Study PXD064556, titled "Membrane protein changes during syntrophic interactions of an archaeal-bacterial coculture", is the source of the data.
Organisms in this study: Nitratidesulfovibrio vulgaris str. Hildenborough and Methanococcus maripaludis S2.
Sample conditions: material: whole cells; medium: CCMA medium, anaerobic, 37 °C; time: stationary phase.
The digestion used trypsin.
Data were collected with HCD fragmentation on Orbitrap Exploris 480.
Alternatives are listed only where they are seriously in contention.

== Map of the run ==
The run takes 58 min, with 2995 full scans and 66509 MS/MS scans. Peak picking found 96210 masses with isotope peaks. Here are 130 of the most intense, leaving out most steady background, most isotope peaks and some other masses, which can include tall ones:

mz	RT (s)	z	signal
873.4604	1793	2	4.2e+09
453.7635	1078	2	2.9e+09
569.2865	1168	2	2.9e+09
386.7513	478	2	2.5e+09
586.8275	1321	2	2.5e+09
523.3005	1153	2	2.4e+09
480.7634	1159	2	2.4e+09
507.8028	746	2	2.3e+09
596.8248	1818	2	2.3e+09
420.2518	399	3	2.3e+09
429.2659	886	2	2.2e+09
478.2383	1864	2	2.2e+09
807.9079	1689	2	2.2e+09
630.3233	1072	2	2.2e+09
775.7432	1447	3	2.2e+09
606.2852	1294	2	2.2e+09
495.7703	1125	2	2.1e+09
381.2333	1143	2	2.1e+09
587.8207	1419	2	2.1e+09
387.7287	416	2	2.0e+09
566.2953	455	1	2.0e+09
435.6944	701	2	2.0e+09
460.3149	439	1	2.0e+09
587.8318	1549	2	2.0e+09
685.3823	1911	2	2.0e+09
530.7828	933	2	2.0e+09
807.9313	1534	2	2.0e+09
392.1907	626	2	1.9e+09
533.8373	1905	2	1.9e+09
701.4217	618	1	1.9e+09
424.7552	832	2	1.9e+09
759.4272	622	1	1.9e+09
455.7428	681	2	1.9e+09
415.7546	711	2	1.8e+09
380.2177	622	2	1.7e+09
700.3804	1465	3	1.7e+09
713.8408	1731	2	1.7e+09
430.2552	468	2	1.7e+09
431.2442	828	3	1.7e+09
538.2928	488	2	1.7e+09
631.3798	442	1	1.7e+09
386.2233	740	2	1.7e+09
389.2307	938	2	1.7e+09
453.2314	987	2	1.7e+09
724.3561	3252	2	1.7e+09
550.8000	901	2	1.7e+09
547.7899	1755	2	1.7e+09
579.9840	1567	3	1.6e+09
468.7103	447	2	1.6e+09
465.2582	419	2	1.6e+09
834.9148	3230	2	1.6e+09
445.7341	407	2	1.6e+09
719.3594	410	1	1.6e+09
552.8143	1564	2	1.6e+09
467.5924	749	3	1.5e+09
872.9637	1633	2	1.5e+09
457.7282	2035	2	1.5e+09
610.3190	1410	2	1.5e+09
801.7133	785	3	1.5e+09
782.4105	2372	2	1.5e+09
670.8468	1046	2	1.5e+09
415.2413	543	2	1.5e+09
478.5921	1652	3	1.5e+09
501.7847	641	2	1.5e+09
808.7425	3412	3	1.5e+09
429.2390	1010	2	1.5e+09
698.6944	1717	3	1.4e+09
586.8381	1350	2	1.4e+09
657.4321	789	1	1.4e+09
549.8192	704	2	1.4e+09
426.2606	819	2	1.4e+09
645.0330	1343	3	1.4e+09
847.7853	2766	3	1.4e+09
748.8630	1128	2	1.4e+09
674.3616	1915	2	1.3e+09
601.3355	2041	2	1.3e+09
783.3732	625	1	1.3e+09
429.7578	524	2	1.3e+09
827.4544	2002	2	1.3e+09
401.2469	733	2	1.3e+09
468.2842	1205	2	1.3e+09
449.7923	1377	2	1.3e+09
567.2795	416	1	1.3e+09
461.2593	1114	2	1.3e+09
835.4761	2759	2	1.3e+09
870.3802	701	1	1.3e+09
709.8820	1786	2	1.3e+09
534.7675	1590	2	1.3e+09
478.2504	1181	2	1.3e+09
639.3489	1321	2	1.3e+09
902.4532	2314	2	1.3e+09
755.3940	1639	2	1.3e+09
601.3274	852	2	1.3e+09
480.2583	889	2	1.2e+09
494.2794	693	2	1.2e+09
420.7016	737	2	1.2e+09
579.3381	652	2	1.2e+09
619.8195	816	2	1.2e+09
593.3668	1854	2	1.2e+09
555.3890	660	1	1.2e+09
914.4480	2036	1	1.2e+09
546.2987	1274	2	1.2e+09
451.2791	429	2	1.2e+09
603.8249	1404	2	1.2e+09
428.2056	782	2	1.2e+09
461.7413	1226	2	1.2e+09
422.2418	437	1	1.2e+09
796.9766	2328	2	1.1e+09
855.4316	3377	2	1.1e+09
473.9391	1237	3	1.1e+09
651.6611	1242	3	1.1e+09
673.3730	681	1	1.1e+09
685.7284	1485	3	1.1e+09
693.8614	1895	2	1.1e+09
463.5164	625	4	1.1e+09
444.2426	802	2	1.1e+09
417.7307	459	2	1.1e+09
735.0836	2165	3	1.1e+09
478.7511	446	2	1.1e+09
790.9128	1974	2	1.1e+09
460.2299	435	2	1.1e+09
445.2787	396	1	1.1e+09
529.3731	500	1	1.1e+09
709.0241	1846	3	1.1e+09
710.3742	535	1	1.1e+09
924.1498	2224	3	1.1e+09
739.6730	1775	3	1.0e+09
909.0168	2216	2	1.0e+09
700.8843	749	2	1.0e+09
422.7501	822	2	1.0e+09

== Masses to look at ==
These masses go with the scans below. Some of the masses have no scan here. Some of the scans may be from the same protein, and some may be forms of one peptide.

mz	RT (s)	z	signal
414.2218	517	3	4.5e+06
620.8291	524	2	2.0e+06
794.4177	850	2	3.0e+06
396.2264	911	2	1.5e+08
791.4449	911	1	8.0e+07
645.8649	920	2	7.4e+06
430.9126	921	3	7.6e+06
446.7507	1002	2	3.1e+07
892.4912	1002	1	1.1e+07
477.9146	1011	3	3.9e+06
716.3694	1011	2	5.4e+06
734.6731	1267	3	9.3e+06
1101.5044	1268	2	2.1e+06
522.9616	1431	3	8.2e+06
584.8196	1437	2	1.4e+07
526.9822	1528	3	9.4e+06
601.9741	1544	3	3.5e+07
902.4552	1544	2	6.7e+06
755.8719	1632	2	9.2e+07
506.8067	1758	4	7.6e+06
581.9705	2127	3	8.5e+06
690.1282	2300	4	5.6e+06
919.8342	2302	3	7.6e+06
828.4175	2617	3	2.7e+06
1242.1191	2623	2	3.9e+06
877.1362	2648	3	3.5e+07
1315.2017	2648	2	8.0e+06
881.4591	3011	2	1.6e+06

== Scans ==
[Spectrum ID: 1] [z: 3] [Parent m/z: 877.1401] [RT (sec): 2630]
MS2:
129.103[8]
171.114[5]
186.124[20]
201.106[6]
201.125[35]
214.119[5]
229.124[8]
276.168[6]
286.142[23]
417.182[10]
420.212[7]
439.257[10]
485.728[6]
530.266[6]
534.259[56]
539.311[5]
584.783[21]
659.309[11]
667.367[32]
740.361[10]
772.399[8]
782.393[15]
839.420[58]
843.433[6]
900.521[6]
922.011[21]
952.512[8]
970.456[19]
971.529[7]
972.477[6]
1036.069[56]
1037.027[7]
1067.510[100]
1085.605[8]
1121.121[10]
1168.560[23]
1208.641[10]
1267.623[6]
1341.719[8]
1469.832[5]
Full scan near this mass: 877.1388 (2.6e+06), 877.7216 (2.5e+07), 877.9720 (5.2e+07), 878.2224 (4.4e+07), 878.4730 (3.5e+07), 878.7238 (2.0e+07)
Fragment matches:
186.124 a2+
214.119 b2+
276.168 y2+
740.361 y6+
839.420 y7+
952.512 y8+
1208.641 y22++
Peptide call: NVPVGLAHIQATFNNTIVTFTDTR
Certainty: 60%
Competing matches: other, 40%
Source protein: Small ribosomal subunit protein uS11 (rpsK, Q72CF6, Nitratidesulfovibrio vulgaris), if the peptide is right

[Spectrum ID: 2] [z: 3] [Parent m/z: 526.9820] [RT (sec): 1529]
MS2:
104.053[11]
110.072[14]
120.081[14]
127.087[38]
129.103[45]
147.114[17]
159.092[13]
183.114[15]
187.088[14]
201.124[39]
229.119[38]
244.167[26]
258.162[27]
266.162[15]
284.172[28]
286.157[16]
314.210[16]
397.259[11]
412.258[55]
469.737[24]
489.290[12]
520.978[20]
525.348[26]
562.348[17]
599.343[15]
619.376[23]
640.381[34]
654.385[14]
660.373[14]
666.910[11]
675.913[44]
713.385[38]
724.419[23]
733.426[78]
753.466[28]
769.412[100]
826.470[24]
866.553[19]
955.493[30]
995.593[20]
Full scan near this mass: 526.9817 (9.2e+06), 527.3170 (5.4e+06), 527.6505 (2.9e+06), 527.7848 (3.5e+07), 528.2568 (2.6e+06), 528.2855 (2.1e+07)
Fragment matches:
110.072 Imm-H
129.103 y1-H2O+
147.114 y1+
201.124 a2+
229.119 b2+
266.162 y2-H2O+
284.172 y2+
314.210 a3+
397.259 y3+
489.290 y8-H2O++
520.978 parent-H2O+++
525.348 y4+
562.348 y9++
619.376 y10++
640.381 y5+
666.910 y11-H2O++
675.913 y11++
713.385 b6+
724.419 y12-H2O++
733.426 y12++
753.466 y6+
826.470 b7+
866.553 y7+
995.593 y8+
Peptide call: LDLNKEILDKIHK
Certainty: 99%
Competing matches: none
Source protein: Energy conserving hydrogenase A large subunit (ehaO, Q6LX90, Methanococcus maripaludis)
Probable second peptide in the scan: VWDEIPAPK [z=2] - y2+ 244.167, b2+ 286.157, y4+ 412.258, y6+ 654.385, y7+ 769.412, y8+ 955.493

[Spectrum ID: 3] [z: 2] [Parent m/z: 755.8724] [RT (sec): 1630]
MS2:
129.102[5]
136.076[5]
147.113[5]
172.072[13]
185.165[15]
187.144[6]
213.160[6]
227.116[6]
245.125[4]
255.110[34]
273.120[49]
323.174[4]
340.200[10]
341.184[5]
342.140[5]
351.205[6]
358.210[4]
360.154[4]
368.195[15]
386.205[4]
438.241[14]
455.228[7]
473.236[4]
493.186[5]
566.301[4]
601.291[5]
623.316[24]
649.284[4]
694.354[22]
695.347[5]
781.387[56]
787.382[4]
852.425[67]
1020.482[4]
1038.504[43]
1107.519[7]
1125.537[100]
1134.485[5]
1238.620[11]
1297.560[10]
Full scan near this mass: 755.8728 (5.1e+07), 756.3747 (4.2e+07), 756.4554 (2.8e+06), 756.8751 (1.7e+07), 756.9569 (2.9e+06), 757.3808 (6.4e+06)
Fragment matches:
129.102 y1-H2O+
147.113 y1+
172.072 b2+
245.125 a3+
255.110 b3-H2O+
273.120 b3+
351.205 y3+
358.210 a4+
368.195 b4-H2O+
386.205 b4+
438.241 y4+
455.228 b5-H2O+
473.236 b5+
566.301 y5+
623.316 y6+
694.354 y7+
781.387 y8+
852.425 y9+
1038.504 y10+
1107.519 y11-H2O+
1125.537 y11+
1238.620 y12+
Peptide call: GNTISWASAGQSGFK
Certainty: 99%
Competing matches: none
Source protein: Small ribosomal subunit protein uS11 (rpsK, Q72CF6, Nitratidesulfovibrio vulgaris)

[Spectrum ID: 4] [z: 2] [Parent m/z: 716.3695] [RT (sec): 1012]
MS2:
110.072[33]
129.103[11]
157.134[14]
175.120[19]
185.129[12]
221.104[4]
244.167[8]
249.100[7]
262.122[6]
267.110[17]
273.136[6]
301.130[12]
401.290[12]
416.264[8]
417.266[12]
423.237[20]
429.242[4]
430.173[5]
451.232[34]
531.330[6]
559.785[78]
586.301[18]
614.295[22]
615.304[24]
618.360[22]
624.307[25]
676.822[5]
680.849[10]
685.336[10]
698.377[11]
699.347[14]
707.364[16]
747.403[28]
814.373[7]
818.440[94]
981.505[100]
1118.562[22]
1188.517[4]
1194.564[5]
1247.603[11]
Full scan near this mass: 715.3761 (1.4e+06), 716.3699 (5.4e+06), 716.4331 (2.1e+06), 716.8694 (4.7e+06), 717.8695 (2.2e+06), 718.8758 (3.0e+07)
Fragment matches:
110.072 Imm-H
157.134 a2+
175.120 y1+
185.129 b2+
249.100 int. EH-H2O
267.110 int. EH
273.136 int. HY-CO
301.130 int. HY
423.237 a4+
430.173 int. EHY
451.232 b4+
531.330 y5+
559.785 y10++
586.301 a5+
614.295 b5+
615.304 y11-H2O++
618.360 y6+
624.307 y11++
680.849 y12++
685.336 b6+
707.364 parent-H2O++
747.403 y7+
814.373 b7+
818.440 y8+
981.505 y9+
1118.562 y10+
1247.603 y11+
Peptide call: ALEHYAESSGIVR
Certainty: 99%
Competing matches: none
Source protein: Energy conserving hydrogenase A large subunit (ehaO, Q6LX90, Methanococcus maripaludis)

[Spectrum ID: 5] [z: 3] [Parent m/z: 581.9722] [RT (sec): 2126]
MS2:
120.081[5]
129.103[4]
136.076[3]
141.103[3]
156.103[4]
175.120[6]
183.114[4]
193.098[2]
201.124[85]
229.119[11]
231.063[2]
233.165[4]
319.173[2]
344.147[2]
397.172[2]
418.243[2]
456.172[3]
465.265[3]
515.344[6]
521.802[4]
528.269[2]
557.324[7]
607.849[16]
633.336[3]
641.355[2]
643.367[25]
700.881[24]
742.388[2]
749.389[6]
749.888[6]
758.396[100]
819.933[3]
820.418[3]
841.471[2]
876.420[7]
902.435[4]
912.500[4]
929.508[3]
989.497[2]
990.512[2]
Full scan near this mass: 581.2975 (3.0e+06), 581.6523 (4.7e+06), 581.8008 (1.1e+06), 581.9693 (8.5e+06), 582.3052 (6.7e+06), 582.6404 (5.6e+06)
Fragment matches:
175.120 y1+
201.124 a2+
229.119 b2+
231.063 int. DD
344.147 b3+
465.265 y8++
515.344 y4+
521.802 y9++
557.324 y10++
607.849 y11++
643.367 y12++
700.881 y13++
742.388 y6-NH3+
749.389 y14-H2O++
749.888 y14-NH3++
758.396 y14++
912.500 y8-NH3+
Peptide call: DIDDATALAVEDAIRR
Certainty: 99%
Competing matches: none
Source protein: 1,4-dihydroxy-6-naphtoate synthase (mqnD, Q727U9, Nitratidesulfovibrio vulgaris)

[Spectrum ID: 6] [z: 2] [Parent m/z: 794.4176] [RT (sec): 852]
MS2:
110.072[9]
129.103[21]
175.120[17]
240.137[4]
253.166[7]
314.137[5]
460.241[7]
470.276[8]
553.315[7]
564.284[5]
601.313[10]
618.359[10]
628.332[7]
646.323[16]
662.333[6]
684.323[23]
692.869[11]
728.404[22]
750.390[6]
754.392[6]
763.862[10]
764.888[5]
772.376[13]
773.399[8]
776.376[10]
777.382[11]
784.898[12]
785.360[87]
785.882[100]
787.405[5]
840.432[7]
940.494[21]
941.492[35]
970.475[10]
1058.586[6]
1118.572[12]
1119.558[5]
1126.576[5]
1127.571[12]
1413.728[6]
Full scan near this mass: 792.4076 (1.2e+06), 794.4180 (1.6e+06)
Relative to scan 4, this peptide measures about 156.10 Da heavier. Shared peaks include that scan's y1+, y6+ and y10+. Shifted by that mass: that scan's b7+ to 970.475 (b8+ here).
Fragment matches:
110.072 Imm-H
175.120 y1+
470.276 b4+
618.359 y6+
970.475 b8+
1118.572 y10+
1413.728 b13+
Peptide call: RALEHYAESSGIVR
Certainty: 60%
Competing matches: other, 40%
Source protein: Energy conserving hydrogenase A large subunit (ehaO, Q6LX90, Methanococcus maripaludis), if the peptide is right

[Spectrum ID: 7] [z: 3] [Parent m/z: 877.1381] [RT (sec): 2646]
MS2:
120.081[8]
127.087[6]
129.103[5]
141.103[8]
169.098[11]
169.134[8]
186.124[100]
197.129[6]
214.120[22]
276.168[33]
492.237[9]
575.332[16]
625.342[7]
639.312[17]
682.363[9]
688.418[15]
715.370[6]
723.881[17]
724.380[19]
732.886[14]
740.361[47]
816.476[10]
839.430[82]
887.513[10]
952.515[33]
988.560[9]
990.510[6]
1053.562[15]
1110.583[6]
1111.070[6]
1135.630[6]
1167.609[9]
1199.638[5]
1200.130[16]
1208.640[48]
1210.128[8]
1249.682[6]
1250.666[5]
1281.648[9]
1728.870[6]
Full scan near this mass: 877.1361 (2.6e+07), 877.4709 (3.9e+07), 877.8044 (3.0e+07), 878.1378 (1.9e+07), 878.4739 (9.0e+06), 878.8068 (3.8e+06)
Fragment matches:
120.081 Imm-F
169.134 int. VP-CO
186.124 a2+
197.129 int. VP
214.120 b2+
276.168 y2+
575.332 int. PVGLAH
639.312 y5+
740.361 y6+
839.430 y7+
952.515 y8+
1053.562 y9+
1110.583 y20++
1167.609 y10+
1199.638 y22-H2O++
1200.130 y22-NH3++
1208.640 y22++
1281.648 y11+
1728.870 y15+
Peptide call: NVPVGLAHIQATFNNTIVTFTDTR
Certainty: 99%
Competing matches: none
Source protein: Small ribosomal subunit protein uS11 (rpsK, Q72CF6, Nitratidesulfovibrio vulgaris)

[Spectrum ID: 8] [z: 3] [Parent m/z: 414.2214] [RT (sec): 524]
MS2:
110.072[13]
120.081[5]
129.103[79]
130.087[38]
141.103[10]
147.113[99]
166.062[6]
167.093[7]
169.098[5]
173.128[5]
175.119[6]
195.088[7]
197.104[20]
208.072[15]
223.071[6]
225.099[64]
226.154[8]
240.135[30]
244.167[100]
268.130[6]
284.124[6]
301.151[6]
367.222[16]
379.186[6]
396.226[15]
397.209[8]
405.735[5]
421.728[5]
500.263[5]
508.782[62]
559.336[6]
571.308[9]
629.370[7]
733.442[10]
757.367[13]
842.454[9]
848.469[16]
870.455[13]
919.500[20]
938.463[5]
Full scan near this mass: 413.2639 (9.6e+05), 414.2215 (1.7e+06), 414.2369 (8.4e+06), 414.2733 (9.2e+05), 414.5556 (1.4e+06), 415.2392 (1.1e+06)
Fragment matches:
110.072 Imm-H
129.103 y1-H2O+
130.087 y1-NH3+
141.103 int. PA-CO
147.113 y1+
169.098 int. PA
197.104 a2+
225.099 b2+
284.124 int. PAD
367.222 y6++
500.263 y9-NH3++
508.782 y9++
733.442 y6+
848.469 y7+
919.500 y8+
Peptide call: SHPADGRPYIK
Certainty: 99%
Competing matches: none
Source protein: 1,4-dihydroxy-6-naphtoate synthase (mqnD, Q727U9, Nitratidesulfovibrio vulgaris)

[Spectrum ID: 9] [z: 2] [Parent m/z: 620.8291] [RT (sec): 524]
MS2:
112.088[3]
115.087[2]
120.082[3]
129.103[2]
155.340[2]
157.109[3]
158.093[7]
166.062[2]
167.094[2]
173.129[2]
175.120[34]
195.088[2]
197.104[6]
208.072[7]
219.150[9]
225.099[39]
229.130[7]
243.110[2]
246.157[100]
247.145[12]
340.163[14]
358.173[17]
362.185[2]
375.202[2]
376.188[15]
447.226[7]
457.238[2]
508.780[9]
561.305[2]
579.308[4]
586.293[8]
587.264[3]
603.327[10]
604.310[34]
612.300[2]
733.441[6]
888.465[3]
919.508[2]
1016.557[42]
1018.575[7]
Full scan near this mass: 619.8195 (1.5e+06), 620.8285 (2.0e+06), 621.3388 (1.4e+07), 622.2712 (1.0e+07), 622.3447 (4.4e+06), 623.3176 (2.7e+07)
Same neutral mass as scan 8, in a different charge state and at about the same time. Shared peaks include that scan's b2+, y6+, y8+ and y9++.
Fragment matches:
112.088 Imm-R-NH3
129.103 y1-H2O+
197.104 a2+
225.099 b2+
508.780 y9++
733.441 y6+
919.508 y8+
1016.557 y9+
Peptide call: SHPADGRPYIK
Certainty: 90%
Competing matches: none
Source protein: 1,4-dihydroxy-6-naphtoate synthase (mqnD, Q727U9, Nitratidesulfovibrio vulgaris)

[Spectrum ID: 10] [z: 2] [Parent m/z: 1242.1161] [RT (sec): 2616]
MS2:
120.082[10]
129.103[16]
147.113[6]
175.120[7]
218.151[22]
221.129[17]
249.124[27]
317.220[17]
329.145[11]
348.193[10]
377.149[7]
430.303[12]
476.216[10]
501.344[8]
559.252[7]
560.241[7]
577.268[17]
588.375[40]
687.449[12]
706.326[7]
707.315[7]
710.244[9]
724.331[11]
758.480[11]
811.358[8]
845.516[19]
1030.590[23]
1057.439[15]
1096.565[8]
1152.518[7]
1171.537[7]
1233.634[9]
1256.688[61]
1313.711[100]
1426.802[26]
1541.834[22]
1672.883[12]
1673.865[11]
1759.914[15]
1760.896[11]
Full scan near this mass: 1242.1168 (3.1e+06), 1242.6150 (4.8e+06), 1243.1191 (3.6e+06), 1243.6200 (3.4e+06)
Fragment matches:
120.082 Imm-F
129.103 y1-H2O+
147.113 y1+
218.151 y2+
221.129 a2+
249.124 b2+
317.220 y3+
329.145 int. VND
348.193 b3+
377.149 int. NDF
430.303 y4+
476.216 int. FVND
501.344 y5+
559.252 b5-H2O+
560.241 b5-NH3+
577.268 b5+
588.375 y6+
687.449 y7+
706.326 b6-H2O+
707.315 b6-NH3+
724.331 b6+
758.480 y8+
811.358 b7+
845.516 y9+
1030.590 y11+
1057.439 b9+
1152.518 b10-H2O+
1256.688 y13+
1313.711 y14+
1426.802 y15+
1541.834 y16+
1672.883 y17+
1759.914 y18+
Peptide call: TFVNDFSMDLGPEGQSAVSALVAK
Certainty: 99%
Competing matches: none
Source protein: 1,4-dihydroxy-6-naphtoate synthase (mqnD, Q727U9, Nitratidesulfovibrio vulgaris)

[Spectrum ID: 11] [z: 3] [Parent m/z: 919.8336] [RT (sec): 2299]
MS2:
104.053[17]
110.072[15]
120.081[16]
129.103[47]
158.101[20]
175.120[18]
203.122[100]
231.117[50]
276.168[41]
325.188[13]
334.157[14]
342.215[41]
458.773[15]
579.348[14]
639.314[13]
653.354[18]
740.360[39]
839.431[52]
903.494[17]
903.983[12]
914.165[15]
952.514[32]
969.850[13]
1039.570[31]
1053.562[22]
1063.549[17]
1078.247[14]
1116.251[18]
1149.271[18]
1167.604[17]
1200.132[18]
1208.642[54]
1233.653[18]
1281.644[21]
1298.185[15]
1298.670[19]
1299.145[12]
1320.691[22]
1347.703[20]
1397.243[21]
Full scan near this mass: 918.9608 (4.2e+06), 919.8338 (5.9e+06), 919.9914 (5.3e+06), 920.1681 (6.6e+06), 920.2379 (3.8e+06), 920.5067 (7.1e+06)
Relative to scan 7, the neutral mass is about 128.09 Da heavier. Recurring here: that scan's y5+, y6+, y7+, y8+, y9+, y10+, y11+ and y22++. Moved by the same mass: scan 7's b2+ to 342.215 (b3+ here).
Fragment matches:
110.072 Imm-H
120.081 Imm-F
175.120 y1+
276.168 y2+
325.188 b3-NH3+
342.215 b3+
458.773 b9++
579.348 b11++
639.314 y5+
740.360 y6+
839.431 y7+
903.494 b17++
952.514 y8+
1053.562 y9+
1167.604 y10+
1200.132 y22-NH3++
1208.642 y22++
1281.644 y11+
Peptide call: KNVPVGLAHIQATFNNTIVTFTDTR
Certainty: 99%
Competing matches: none
Source protein: Small ribosomal subunit protein uS11 (rpsK, Q72CF6, Nitratidesulfovibrio vulgaris)

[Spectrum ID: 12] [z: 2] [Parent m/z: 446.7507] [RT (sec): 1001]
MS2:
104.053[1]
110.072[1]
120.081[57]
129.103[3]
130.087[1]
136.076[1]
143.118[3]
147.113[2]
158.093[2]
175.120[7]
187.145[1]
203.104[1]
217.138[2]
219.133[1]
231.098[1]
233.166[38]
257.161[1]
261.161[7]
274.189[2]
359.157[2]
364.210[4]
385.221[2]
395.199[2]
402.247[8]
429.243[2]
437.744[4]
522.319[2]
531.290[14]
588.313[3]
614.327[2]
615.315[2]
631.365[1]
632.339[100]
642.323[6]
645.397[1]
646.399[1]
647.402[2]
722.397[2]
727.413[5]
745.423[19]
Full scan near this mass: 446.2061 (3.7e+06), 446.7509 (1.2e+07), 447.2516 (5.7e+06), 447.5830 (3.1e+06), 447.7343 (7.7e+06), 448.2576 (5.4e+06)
Fragment matches:
120.081 Imm-F
158.093 y1-NH3+
175.120 y1+
203.104 int. TE-CO
231.098 int. TE
233.166 a2+
257.161 y2-NH3+
261.161 b2+
274.189 y2+
359.157 int. TEQ
364.210 y6-H2O++
385.221 y3-NH3+
402.247 y3+
437.744 parent-H2O++
531.290 y4+
614.327 y5-H2O+
615.315 y5-NH3+
632.339 y5+
727.413 y6-H2O+
745.423 y6+
Peptide call: FLTEQVR
Certainty: 99%
Competing matches: none
Source protein: DsrE family protein (DVU_2236, Q729W1, Nitratidesulfovibrio vulgaris)

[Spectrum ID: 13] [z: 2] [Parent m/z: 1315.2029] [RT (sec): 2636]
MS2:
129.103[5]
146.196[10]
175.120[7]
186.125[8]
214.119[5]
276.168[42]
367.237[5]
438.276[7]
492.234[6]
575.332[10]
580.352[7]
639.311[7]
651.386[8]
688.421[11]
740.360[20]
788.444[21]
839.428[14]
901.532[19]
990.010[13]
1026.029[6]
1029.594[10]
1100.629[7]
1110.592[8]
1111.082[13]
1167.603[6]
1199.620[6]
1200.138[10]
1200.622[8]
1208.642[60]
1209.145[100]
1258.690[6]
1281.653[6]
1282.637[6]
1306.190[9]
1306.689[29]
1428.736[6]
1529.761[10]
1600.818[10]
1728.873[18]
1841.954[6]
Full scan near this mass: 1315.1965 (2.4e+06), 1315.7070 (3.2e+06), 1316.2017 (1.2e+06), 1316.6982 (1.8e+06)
The same neutral mass as scan 7, in a different charge state and at about the same time. The peaks in common include that scan's y5+, y6+, y7+, y10+, y11+, y15+, y20++ and y22++.
Fragment matches:
175.120 y1+
186.125 a2+
214.119 b2+
276.168 y2+
367.237 int. PVGL
438.276 int. PVGLA
575.332 int. PVGLAH
580.352 b6+
639.311 y5+
651.386 b7+
740.360 y6+
788.444 b8+
839.428 y7+
901.532 b9+
990.010 y17++
1029.594 b10+
1100.629 b11+
1110.592 y20++
1111.082 b21-H2O++
1167.603 y10+
1199.620 y22-H2O++
1200.138 y22-NH3++
1208.642 y22++
1209.145 y22++ M+1
1281.653 y11+
1306.190 parent-H2O++
1306.689 parent-NH3++
1428.736 y12+
1529.761 y13+
1600.818 y14+
1728.873 y15+
1841.954 y16+
Peptide call: NVPVGLAHIQATFNNTIVTFTDTR
Certainty: 99%
Competing matches: none
Source protein: Small ribosomal subunit protein uS11 (rpsK, Q72CF6, Nitratidesulfovibrio vulgaris)

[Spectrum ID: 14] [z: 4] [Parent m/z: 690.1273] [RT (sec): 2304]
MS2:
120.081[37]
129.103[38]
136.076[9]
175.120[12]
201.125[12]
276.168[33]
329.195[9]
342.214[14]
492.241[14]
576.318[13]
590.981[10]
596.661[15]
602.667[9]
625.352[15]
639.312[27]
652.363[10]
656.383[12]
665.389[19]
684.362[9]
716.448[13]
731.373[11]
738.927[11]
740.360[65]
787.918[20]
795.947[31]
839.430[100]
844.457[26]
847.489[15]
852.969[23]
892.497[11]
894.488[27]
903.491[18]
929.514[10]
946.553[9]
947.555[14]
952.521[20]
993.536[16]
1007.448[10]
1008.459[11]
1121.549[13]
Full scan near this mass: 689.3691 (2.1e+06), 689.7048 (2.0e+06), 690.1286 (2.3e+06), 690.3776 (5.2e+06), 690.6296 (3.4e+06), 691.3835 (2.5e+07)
The same neutral mass as scan 11, in a different charge state and at about the same time. Shared peaks include that scan's b3+, b17++, y1+, y2+, y5+, y6+, y7+ and y8+.
Fragment matches:
120.081 Imm-F
175.120 y1+
201.125 int. VT
276.168 y2+
342.214 b3+
492.241 y4+
602.667 b17+++
639.312 y5+
656.383 b13-H2O++
665.389 b13++
738.927 b14++
740.360 y6+
795.947 b15++
839.430 y7+
844.457 b16-NH3++
852.969 b16++
894.488 b17-H2O++
903.491 b17++
952.521 y8+
Peptide call: KNVPVGLAHIQATFNNTIVTFTDTR
Certainty: 99%
Competing matches: none
Source protein: Small ribosomal subunit protein uS11 (rpsK, Q72CF6, Nitratidesulfovibrio vulgaris)

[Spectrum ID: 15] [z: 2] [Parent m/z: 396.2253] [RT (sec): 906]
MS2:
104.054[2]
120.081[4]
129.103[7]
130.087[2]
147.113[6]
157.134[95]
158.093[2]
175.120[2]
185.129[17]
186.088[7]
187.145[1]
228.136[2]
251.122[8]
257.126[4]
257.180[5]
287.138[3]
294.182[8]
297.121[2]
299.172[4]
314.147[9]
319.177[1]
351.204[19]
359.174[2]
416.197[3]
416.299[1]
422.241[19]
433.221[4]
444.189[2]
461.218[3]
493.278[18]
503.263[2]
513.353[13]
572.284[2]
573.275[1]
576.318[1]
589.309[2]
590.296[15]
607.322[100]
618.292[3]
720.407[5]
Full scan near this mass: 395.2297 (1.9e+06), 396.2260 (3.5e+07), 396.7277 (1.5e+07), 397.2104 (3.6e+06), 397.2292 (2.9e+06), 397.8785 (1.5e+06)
Fragment matches:
120.081 Imm-F
129.103 y1-H2O+
130.087 y1-NH3+
147.113 y1+
157.134 a2+
158.093 int. NA-CO
185.129 b2+
186.088 int. NA
228.136 int. IN
257.126 int. NAA
294.182 y2+
299.172 b3+
314.147 int. NAAG
351.204 y3+
422.241 y4+
493.278 y5+
590.296 y6-NH3+
607.322 y6+
720.407 y7+
Peptide call: AINAAGFK
Certainty: 99%
Competing matches: none
Source protein: Small ribosomal subunit protein uS11 (rpsK, Q72CF6, Nitratidesulfovibrio vulgaris)

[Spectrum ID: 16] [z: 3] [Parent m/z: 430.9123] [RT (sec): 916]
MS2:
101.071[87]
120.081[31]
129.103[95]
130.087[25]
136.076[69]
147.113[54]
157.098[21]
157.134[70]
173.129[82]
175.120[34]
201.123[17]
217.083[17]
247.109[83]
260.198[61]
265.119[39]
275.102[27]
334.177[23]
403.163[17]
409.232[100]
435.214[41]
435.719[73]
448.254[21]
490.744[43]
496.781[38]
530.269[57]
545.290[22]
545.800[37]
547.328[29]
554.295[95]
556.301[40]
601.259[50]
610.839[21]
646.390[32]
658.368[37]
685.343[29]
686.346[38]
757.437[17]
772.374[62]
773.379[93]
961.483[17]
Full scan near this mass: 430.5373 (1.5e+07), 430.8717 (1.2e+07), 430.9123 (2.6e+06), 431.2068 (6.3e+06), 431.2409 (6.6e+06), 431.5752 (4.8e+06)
Fragment matches:
136.076 Imm-Y
173.129 a2+
175.120 y1+
201.123 b2+
530.269 y6+
545.800 y11++
658.368 y7+
757.437 y8+
Peptide call: TVGIYVKGPGSGR
Certainty: 90%
Competing matches: none
Source protein: Small ribosomal subunit protein uS11 (rpsK, Q72CF6, Nitratidesulfovibrio vulgaris)
Probable second peptide in the scan: EYQPSEFPHR [z=3] - y3+ 409.232, y4+ 556.301, y5+ 685.343, y6+ 772.374

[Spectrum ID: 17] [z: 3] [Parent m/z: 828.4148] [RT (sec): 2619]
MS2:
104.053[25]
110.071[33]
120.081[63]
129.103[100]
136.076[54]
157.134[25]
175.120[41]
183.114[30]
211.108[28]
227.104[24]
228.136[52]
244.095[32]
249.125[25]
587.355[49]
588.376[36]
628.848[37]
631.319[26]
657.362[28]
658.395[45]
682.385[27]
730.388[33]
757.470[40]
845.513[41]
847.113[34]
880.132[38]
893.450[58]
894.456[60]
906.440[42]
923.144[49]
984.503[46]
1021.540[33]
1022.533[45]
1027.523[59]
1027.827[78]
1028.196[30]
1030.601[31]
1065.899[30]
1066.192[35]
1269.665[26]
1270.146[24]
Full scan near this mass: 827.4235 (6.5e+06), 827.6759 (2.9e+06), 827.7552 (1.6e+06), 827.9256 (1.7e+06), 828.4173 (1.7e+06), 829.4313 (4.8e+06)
Same neutral mass as scan 10, at another charge and at about the same time. The peaks in common include that scan's b2+, y6+, y9+ and y11+.
Fragment matches:
104.053 Imm-M
120.081 Imm-F
129.103 y1-H2O+
249.125 b2+
588.376 y6+
628.848 y13++
657.362 y14++
845.513 y9+
1030.601 y11+
Peptide call: TFVNDFSMDLGPEGQSAVSALVAK
Certainty: 90%
Competing matches: none
Source protein: 1,4-dihydroxy-6-naphtoate synthase (mqnD, Q727U9, Nitratidesulfovibrio vulgaris)

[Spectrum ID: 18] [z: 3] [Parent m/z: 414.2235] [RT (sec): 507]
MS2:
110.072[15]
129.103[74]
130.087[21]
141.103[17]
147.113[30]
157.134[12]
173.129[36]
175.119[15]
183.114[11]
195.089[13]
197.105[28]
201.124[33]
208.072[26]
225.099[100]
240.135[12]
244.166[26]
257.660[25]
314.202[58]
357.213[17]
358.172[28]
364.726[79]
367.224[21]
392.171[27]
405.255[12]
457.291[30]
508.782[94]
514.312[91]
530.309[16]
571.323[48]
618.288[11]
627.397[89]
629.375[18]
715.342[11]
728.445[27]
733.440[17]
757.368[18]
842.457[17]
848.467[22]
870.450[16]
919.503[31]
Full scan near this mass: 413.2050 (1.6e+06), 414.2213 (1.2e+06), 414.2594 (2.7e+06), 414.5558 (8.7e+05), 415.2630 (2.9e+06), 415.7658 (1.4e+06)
Same neutral mass as scan 9, in a different charge state and at about the same time. The peaks in common include that scan's b2+, y6+, y8+ and y9++.
Fragment matches:
110.072 Imm-H
129.103 y1-H2O+
130.087 y1-NH3+
147.113 y1+
197.105 a2+
225.099 b2+
367.224 y6++
405.255 y3-H2O+
508.782 y9++
530.309 int. RPYI
733.440 y6+
848.467 y7+
919.503 y8+
Peptide call: SHPADGRPYIK
Certainty: 99%
Competing matches: none
Source protein: 1,4-dihydroxy-6-naphtoate synthase (mqnD, Q727U9, Nitratidesulfovibrio vulgaris)
Probable second peptide in the scan: VTLGPKGR [z=2] - y1+ 175.119, b2+ 201.124, y4+ 457.291, y5+ 514.312, y6+ 627.397, y7+ 728.445

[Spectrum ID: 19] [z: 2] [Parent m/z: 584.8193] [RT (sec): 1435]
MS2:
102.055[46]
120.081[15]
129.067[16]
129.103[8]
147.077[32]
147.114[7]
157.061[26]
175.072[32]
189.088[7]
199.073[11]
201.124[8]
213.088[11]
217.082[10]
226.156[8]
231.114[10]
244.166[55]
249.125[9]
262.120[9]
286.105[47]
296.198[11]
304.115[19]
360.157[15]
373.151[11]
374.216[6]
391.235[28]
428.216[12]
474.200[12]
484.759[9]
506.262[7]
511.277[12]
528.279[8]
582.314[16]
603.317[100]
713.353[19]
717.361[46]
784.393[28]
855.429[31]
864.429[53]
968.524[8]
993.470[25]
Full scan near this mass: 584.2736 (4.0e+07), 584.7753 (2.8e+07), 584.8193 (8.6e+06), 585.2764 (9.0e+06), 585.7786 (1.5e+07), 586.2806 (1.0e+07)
Fragment matches:
201.124 b2+
296.198 b3-H2O+
374.216 y4+
428.216 y9++
484.759 y10++
511.277 y5+
528.279 y11++
582.314 y6+
713.353 y7+
784.393 y8+
855.429 y9+
968.524 y10+
Peptide call: LSIAAMAHAAGR
Certainty: 99%
Competing matches: none
Source protein: 1,4-dihydroxy-6-naphtoate synthase (mqnD, Q727U9, Nitratidesulfovibrio vulgaris)
Probable second peptide in the scan: SSEFNPDFPK [z=2] - y1+ 147.114, b2+ 175.072, y2+ 244.166, b3+ 304.115, y3+ 391.235, y4+ 506.262, y5+ 603.317, y6+ 717.361, y7+ 864.429, y8+ 993.470

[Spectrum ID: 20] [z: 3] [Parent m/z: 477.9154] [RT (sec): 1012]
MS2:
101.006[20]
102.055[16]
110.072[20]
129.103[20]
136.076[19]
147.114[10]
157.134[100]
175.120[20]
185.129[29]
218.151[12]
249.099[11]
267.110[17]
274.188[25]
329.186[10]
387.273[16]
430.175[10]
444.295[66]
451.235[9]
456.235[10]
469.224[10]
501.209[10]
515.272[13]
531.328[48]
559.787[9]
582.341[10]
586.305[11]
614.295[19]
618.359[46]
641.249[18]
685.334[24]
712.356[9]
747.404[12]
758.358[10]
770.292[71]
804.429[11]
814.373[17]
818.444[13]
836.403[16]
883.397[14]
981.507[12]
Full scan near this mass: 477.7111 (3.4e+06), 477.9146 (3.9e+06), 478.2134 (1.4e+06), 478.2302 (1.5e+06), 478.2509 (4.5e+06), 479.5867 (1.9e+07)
The same neutral mass as scan 4, in a different charge state and at about the same time. Recurring here: scan 4's b7+, y1+, y5+, y6+, y7+, y8+, y9+ and y10++.
Fragment matches:
102.055 Imm-E
110.072 Imm-H
136.076 Imm-Y
157.134 a2+
175.120 y1+
185.129 b2+
249.099 int. EH-H2O
267.110 int. EH
274.188 y2+
387.273 y3+
430.175 int. EHY
444.295 y4+
451.235 b4+
501.209 int. EHYA
531.328 y5+
559.787 y10++
586.305 a5+
614.295 b5+
618.359 y6+
685.334 b6+
747.404 y7+
814.373 b7+
818.444 y8+
883.397 b8-H2O+
981.507 y9+
Peptide call: ALEHYAESSGIVR
Certainty: 99%
Competing matches: none
Source protein: Energy conserving hydrogenase A large subunit (ehaO, Q6LX90, Methanococcus maripaludis)

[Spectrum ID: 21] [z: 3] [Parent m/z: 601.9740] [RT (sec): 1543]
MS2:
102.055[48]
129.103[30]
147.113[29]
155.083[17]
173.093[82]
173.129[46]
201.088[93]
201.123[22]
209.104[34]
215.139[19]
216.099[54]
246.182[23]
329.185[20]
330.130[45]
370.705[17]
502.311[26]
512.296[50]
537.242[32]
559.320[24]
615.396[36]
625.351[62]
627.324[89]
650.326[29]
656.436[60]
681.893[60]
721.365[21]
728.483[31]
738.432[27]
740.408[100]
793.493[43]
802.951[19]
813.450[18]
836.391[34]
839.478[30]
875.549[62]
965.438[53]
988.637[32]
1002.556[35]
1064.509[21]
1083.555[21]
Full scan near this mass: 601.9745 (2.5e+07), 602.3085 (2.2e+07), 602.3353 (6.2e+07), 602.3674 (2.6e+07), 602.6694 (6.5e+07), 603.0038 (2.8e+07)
Fragment matches:
102.055 Imm-E
209.104 b2+
370.705 y6++
512.296 y4+
537.242 b5+
627.324 y5+
650.326 b6+
721.365 b7+
740.408 y6+
836.391 b8+
839.478 y7+
965.438 b9+
1064.509 b10+
1083.555 y9+
Peptide call: AHAQELADEVIDSHIR
Certainty: 99%
Competing matches: none
Source protein: 1,4-dihydroxy-6-naphtoate synthase (mqnD, Q727U9, Nitratidesulfovibrio vulgaris)
Probable second peptide in the scan: SQIFLLAAGRK [z=2] - y1+ 147.113, b2+ 216.099, b3+ 329.185, y5+ 502.311, y6+ 615.396, y7+ 728.483, y8+ 875.549, y9+ 988.637

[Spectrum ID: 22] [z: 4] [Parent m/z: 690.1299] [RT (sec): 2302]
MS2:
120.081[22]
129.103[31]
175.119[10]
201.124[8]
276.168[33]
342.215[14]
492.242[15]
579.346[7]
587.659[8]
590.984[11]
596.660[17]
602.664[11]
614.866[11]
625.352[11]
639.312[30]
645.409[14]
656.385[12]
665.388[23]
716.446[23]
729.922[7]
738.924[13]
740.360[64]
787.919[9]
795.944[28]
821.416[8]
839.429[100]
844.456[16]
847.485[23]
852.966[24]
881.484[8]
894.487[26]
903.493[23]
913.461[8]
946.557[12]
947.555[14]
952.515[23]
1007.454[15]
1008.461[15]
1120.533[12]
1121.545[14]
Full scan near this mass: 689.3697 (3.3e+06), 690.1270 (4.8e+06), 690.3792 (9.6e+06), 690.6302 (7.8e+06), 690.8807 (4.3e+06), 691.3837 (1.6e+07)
The same precursor as scan 14 and at about the same time. Shared peaks include that scan's b17+++, y1+, y2+, y4+, y5+, y6+, y7+ and y8+.
Fragment matches:
120.081 Imm-F
175.119 y1+
201.124 int. VT
276.168 y2+
342.215 b3+
492.242 y4+
579.346 b11++
602.664 b17+++
614.866 b12++
639.312 y5+
656.385 b13-H2O++
665.388 b13++
729.922 b14-H2O++
738.924 b14++
740.360 y6+
795.944 b15++
821.416 y7-H2O+
839.429 y7+
844.456 b16-NH3++
852.966 b16++
894.487 b17-H2O++
903.493 b17++
952.515 y8+
Peptide call: KNVPVGLAHIQATFNNTIVTFTDTR
Certainty: 99%
Competing matches: none
Source protein: Small ribosomal subunit protein uS11 (rpsK, Q72CF6, Nitratidesulfovibrio vulgaris)
Probable second peptide in the scan: KLMDGEFDAIVMATAGLKR [z=3] - y6+ 645.409, y7+ 716.446, y8+ 847.485, y9+ 946.557, b9+ 1007.454, b10+ 1120.533

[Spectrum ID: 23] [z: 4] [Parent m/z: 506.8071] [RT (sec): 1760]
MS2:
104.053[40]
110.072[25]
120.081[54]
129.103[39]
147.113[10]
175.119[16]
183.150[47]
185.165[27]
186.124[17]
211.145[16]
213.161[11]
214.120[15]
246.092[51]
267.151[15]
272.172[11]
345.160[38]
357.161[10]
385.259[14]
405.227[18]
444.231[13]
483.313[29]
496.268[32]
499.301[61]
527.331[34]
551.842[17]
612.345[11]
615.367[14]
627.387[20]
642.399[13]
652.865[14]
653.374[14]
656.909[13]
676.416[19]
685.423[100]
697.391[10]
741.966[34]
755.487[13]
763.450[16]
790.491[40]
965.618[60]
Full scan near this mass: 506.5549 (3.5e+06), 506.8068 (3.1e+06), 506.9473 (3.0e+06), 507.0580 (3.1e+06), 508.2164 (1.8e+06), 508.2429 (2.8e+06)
Fragment matches:
104.053 Imm-M
110.072 Imm-H
175.119 y1+
183.150 int. PI-CO
186.124 int. NV-CO
211.145 int. PI
214.120 int. NV
246.092 b2+
345.160 b3+
385.259 y3+
405.227 int. GPIH
444.231 b4+
483.313 y8++
527.331 y14+++
551.842 y9++
615.367 int. PIGPIH
642.399 y5+
656.909 y11++
676.416 y12-H2O++
685.423 y12++
741.966 y13++
755.487 y6+
790.491 y14++
965.618 y8+
Peptide call: MNVVPIGPIHPILKEPLR picked at isotope +1
Certainty: 99%
Competing matches: none
Source protein: Energy conserving hydrogenase A large subunit (ehaO, Q6LX90, Methanococcus maripaludis)

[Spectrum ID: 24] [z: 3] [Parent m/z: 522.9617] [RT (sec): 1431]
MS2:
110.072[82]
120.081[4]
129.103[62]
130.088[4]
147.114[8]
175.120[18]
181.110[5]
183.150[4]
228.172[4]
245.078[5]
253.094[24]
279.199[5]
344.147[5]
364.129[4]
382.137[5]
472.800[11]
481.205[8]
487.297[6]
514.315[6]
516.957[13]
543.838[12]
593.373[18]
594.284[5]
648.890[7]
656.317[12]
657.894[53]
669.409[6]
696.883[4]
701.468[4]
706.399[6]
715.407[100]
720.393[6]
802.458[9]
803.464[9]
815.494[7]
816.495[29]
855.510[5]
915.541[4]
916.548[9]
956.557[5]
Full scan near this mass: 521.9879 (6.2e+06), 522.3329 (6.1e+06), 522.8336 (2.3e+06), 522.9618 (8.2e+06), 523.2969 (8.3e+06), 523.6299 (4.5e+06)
Fragment matches:
110.072 Imm-H
175.120 y1+
245.078 int. DE
253.094 b2+
279.199 y4++
344.147 int. DEV
364.129 b3-H2O+
382.137 b3+
481.205 b4+
487.297 y8++
516.957 parent-H2O+++
543.838 y9++
593.373 y10++
648.890 y11-H2O++
657.894 y11++
669.409 y5-NH3+
696.883 b12++
706.399 y12-H2O++
715.407 y12++
855.510 y7-NH3+
956.557 y8-NH3+
Peptide call: HDEVLTSVELIRR
Certainty: 99%
Competing matches: none
Source protein: Energy conserving hydrogenase A large subunit (ehaO, Q6LX90, Methanococcus maripaludis)

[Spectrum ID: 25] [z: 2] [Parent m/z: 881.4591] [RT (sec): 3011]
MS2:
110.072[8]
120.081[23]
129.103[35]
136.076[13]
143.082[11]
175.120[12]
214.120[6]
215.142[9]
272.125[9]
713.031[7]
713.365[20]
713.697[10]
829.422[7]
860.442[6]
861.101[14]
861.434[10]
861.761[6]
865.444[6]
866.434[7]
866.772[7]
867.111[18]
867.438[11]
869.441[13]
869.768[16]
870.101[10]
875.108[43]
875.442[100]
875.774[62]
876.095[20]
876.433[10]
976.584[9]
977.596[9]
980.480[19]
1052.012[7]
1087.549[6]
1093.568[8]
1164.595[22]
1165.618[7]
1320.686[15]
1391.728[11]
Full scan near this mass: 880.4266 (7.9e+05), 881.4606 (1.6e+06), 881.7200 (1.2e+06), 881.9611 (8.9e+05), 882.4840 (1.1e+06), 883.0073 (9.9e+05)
Fragment matches:
120.081 Imm-F
143.082 b2+
272.125 b3+
980.480 y9+
1087.549 b12+
1093.568 y10+
1164.595 y11+
1320.686 y13+
1391.728 y14+
Peptide call: AAEVAGVALPDAPLFLEG + a sodium ion in place of a proton (+21.982 Da) (site open)
Certainty: 40%
Competing matches: other, 60%
Source protein: 1,4-dihydroxy-6-naphtoate synthase (mqnD, Q727U9, Nitratidesulfovibrio vulgaris), if the peptide is right

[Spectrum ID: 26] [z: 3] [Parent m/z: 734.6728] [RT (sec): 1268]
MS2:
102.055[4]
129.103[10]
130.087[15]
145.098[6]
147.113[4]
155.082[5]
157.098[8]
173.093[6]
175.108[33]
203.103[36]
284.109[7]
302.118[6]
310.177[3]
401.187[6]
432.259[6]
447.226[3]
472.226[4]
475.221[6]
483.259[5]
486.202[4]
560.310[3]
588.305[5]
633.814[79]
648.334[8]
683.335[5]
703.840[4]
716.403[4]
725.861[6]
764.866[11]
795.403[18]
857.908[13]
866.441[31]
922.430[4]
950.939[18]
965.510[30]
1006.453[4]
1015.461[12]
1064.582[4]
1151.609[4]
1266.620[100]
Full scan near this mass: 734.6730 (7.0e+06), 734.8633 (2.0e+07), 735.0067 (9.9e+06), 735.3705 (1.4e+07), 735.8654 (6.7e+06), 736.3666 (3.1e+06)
Fragment matches:
102.055 Imm-E
129.103 y1-H2O+
130.087 y1-NH3+
145.098 a2+
147.113 y1+
155.082 b2-H2O+
173.093 b2+
310.177 y2+
683.335 y11++
764.866 y12++
857.908 y13++
922.430 y14++
950.939 y15++
1006.453 y16-H2O++
1015.461 y16++
Peptide call: ATEGEWYNEAHRGEVYYK
Certainty: 90%
Competing matches: none
Source protein: Energy conserving hydrogenase A large subunit (ehaO, Q6LX90, Methanococcus maripaludis)

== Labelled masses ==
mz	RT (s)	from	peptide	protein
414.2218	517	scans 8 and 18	SHPADGRPYIK	mqnD
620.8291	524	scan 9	SHPADGRPYIK	mqnD
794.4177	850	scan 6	RALEHYAESSGIVR (uncertain)	ehaO, if the peptide is right
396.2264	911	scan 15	AINAAGFK	rpsK
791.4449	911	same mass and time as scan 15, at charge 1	AINAAGFK	rpsK
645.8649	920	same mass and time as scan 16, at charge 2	TVGIYVKGPGSGR	rpsK
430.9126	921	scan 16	TVGIYVKGPGSGR	rpsK
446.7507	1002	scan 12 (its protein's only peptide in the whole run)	FLTEQVR	DsrE family protein (Q729W1) (rests on one peptide)
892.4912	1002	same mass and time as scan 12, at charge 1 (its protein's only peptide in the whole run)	FLTEQVR	DsrE family protein (Q729W1) (rests on one peptide)
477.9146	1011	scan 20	ALEHYAESSGIVR	ehaO
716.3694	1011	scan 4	ALEHYAESSGIVR	ehaO
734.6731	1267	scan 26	ATEGEWYNEAHRGEVYYK	ehaO
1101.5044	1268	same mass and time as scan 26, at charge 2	ATEGEWYNEAHRGEVYYK	ehaO
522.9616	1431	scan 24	HDEVLTSVELIRR	ehaO
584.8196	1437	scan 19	LSIAAMAHAAGR	mqnD
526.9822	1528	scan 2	LDLNKEILDKIHK	ehaO
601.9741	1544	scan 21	AHAQELADEVIDSHIR	mqnD
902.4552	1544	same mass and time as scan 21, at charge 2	AHAQELADEVIDSHIR	mqnD
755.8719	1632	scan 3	GNTISWASAGQSGFK	rpsK
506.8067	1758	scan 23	MNVVPIGPIHPILKEPLR picked at isotope +1	ehaO
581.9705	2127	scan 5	DIDDATALAVEDAIRR	mqnD
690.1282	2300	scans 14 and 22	KNVPVGLAHIQATFNNTIVTFTDTR	rpsK
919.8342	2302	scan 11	KNVPVGLAHIQATFNNTIVTFTDTR	rpsK
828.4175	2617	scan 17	TFVNDFSMDLGPEGQSAVSALVAK	mqnD
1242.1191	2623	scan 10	TFVNDFSMDLGPEGQSAVSALVAK	mqnD
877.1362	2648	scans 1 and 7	NVPVGLAHIQATFNNTIVTFTDTR	rpsK
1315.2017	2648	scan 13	NVPVGLAHIQATFNNTIVTFTDTR	rpsK
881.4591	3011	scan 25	AAEVAGVALPDAPLFLEG plus a sodium ion in place of a proton (+21.982 Da), site not determined (only a guess)	mqnD, if the peptide is right

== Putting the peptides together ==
- Scans 2, 4, 20, 23, 24 and 26: 5 peptides of Energy conserving hydrogenase A large subunit (ehaO, Q6LX90, Methanococcus maripaludis). These scans cover residues 1-18, 156-168, 255-280 and 287-304 of its 375 residues. Scan 6 may belong here too.
- Scans 3, 7, 11, 13, 14, 15, 16 and 22: 5 peptides of Small ribosomal subunit protein uS11 (rpsK, Q72CF6, Nitratidesulfovibrio vulgaris). These scans cover residues 14-53, 81-93 and 99-106 of its 129 residues. Scan 1 may belong here too.
- Scans 5, 8, 9, 10, 17, 18, 19 and 21: 5 peptides of 1,4-dihydroxy-6-naphtoate synthase (mqnD, Q727U9, Nitratidesulfovibrio vulgaris). These scans cover residues 59-70, 190-205 and 212-262 of its 280 residues. Scan 25 may belong here too.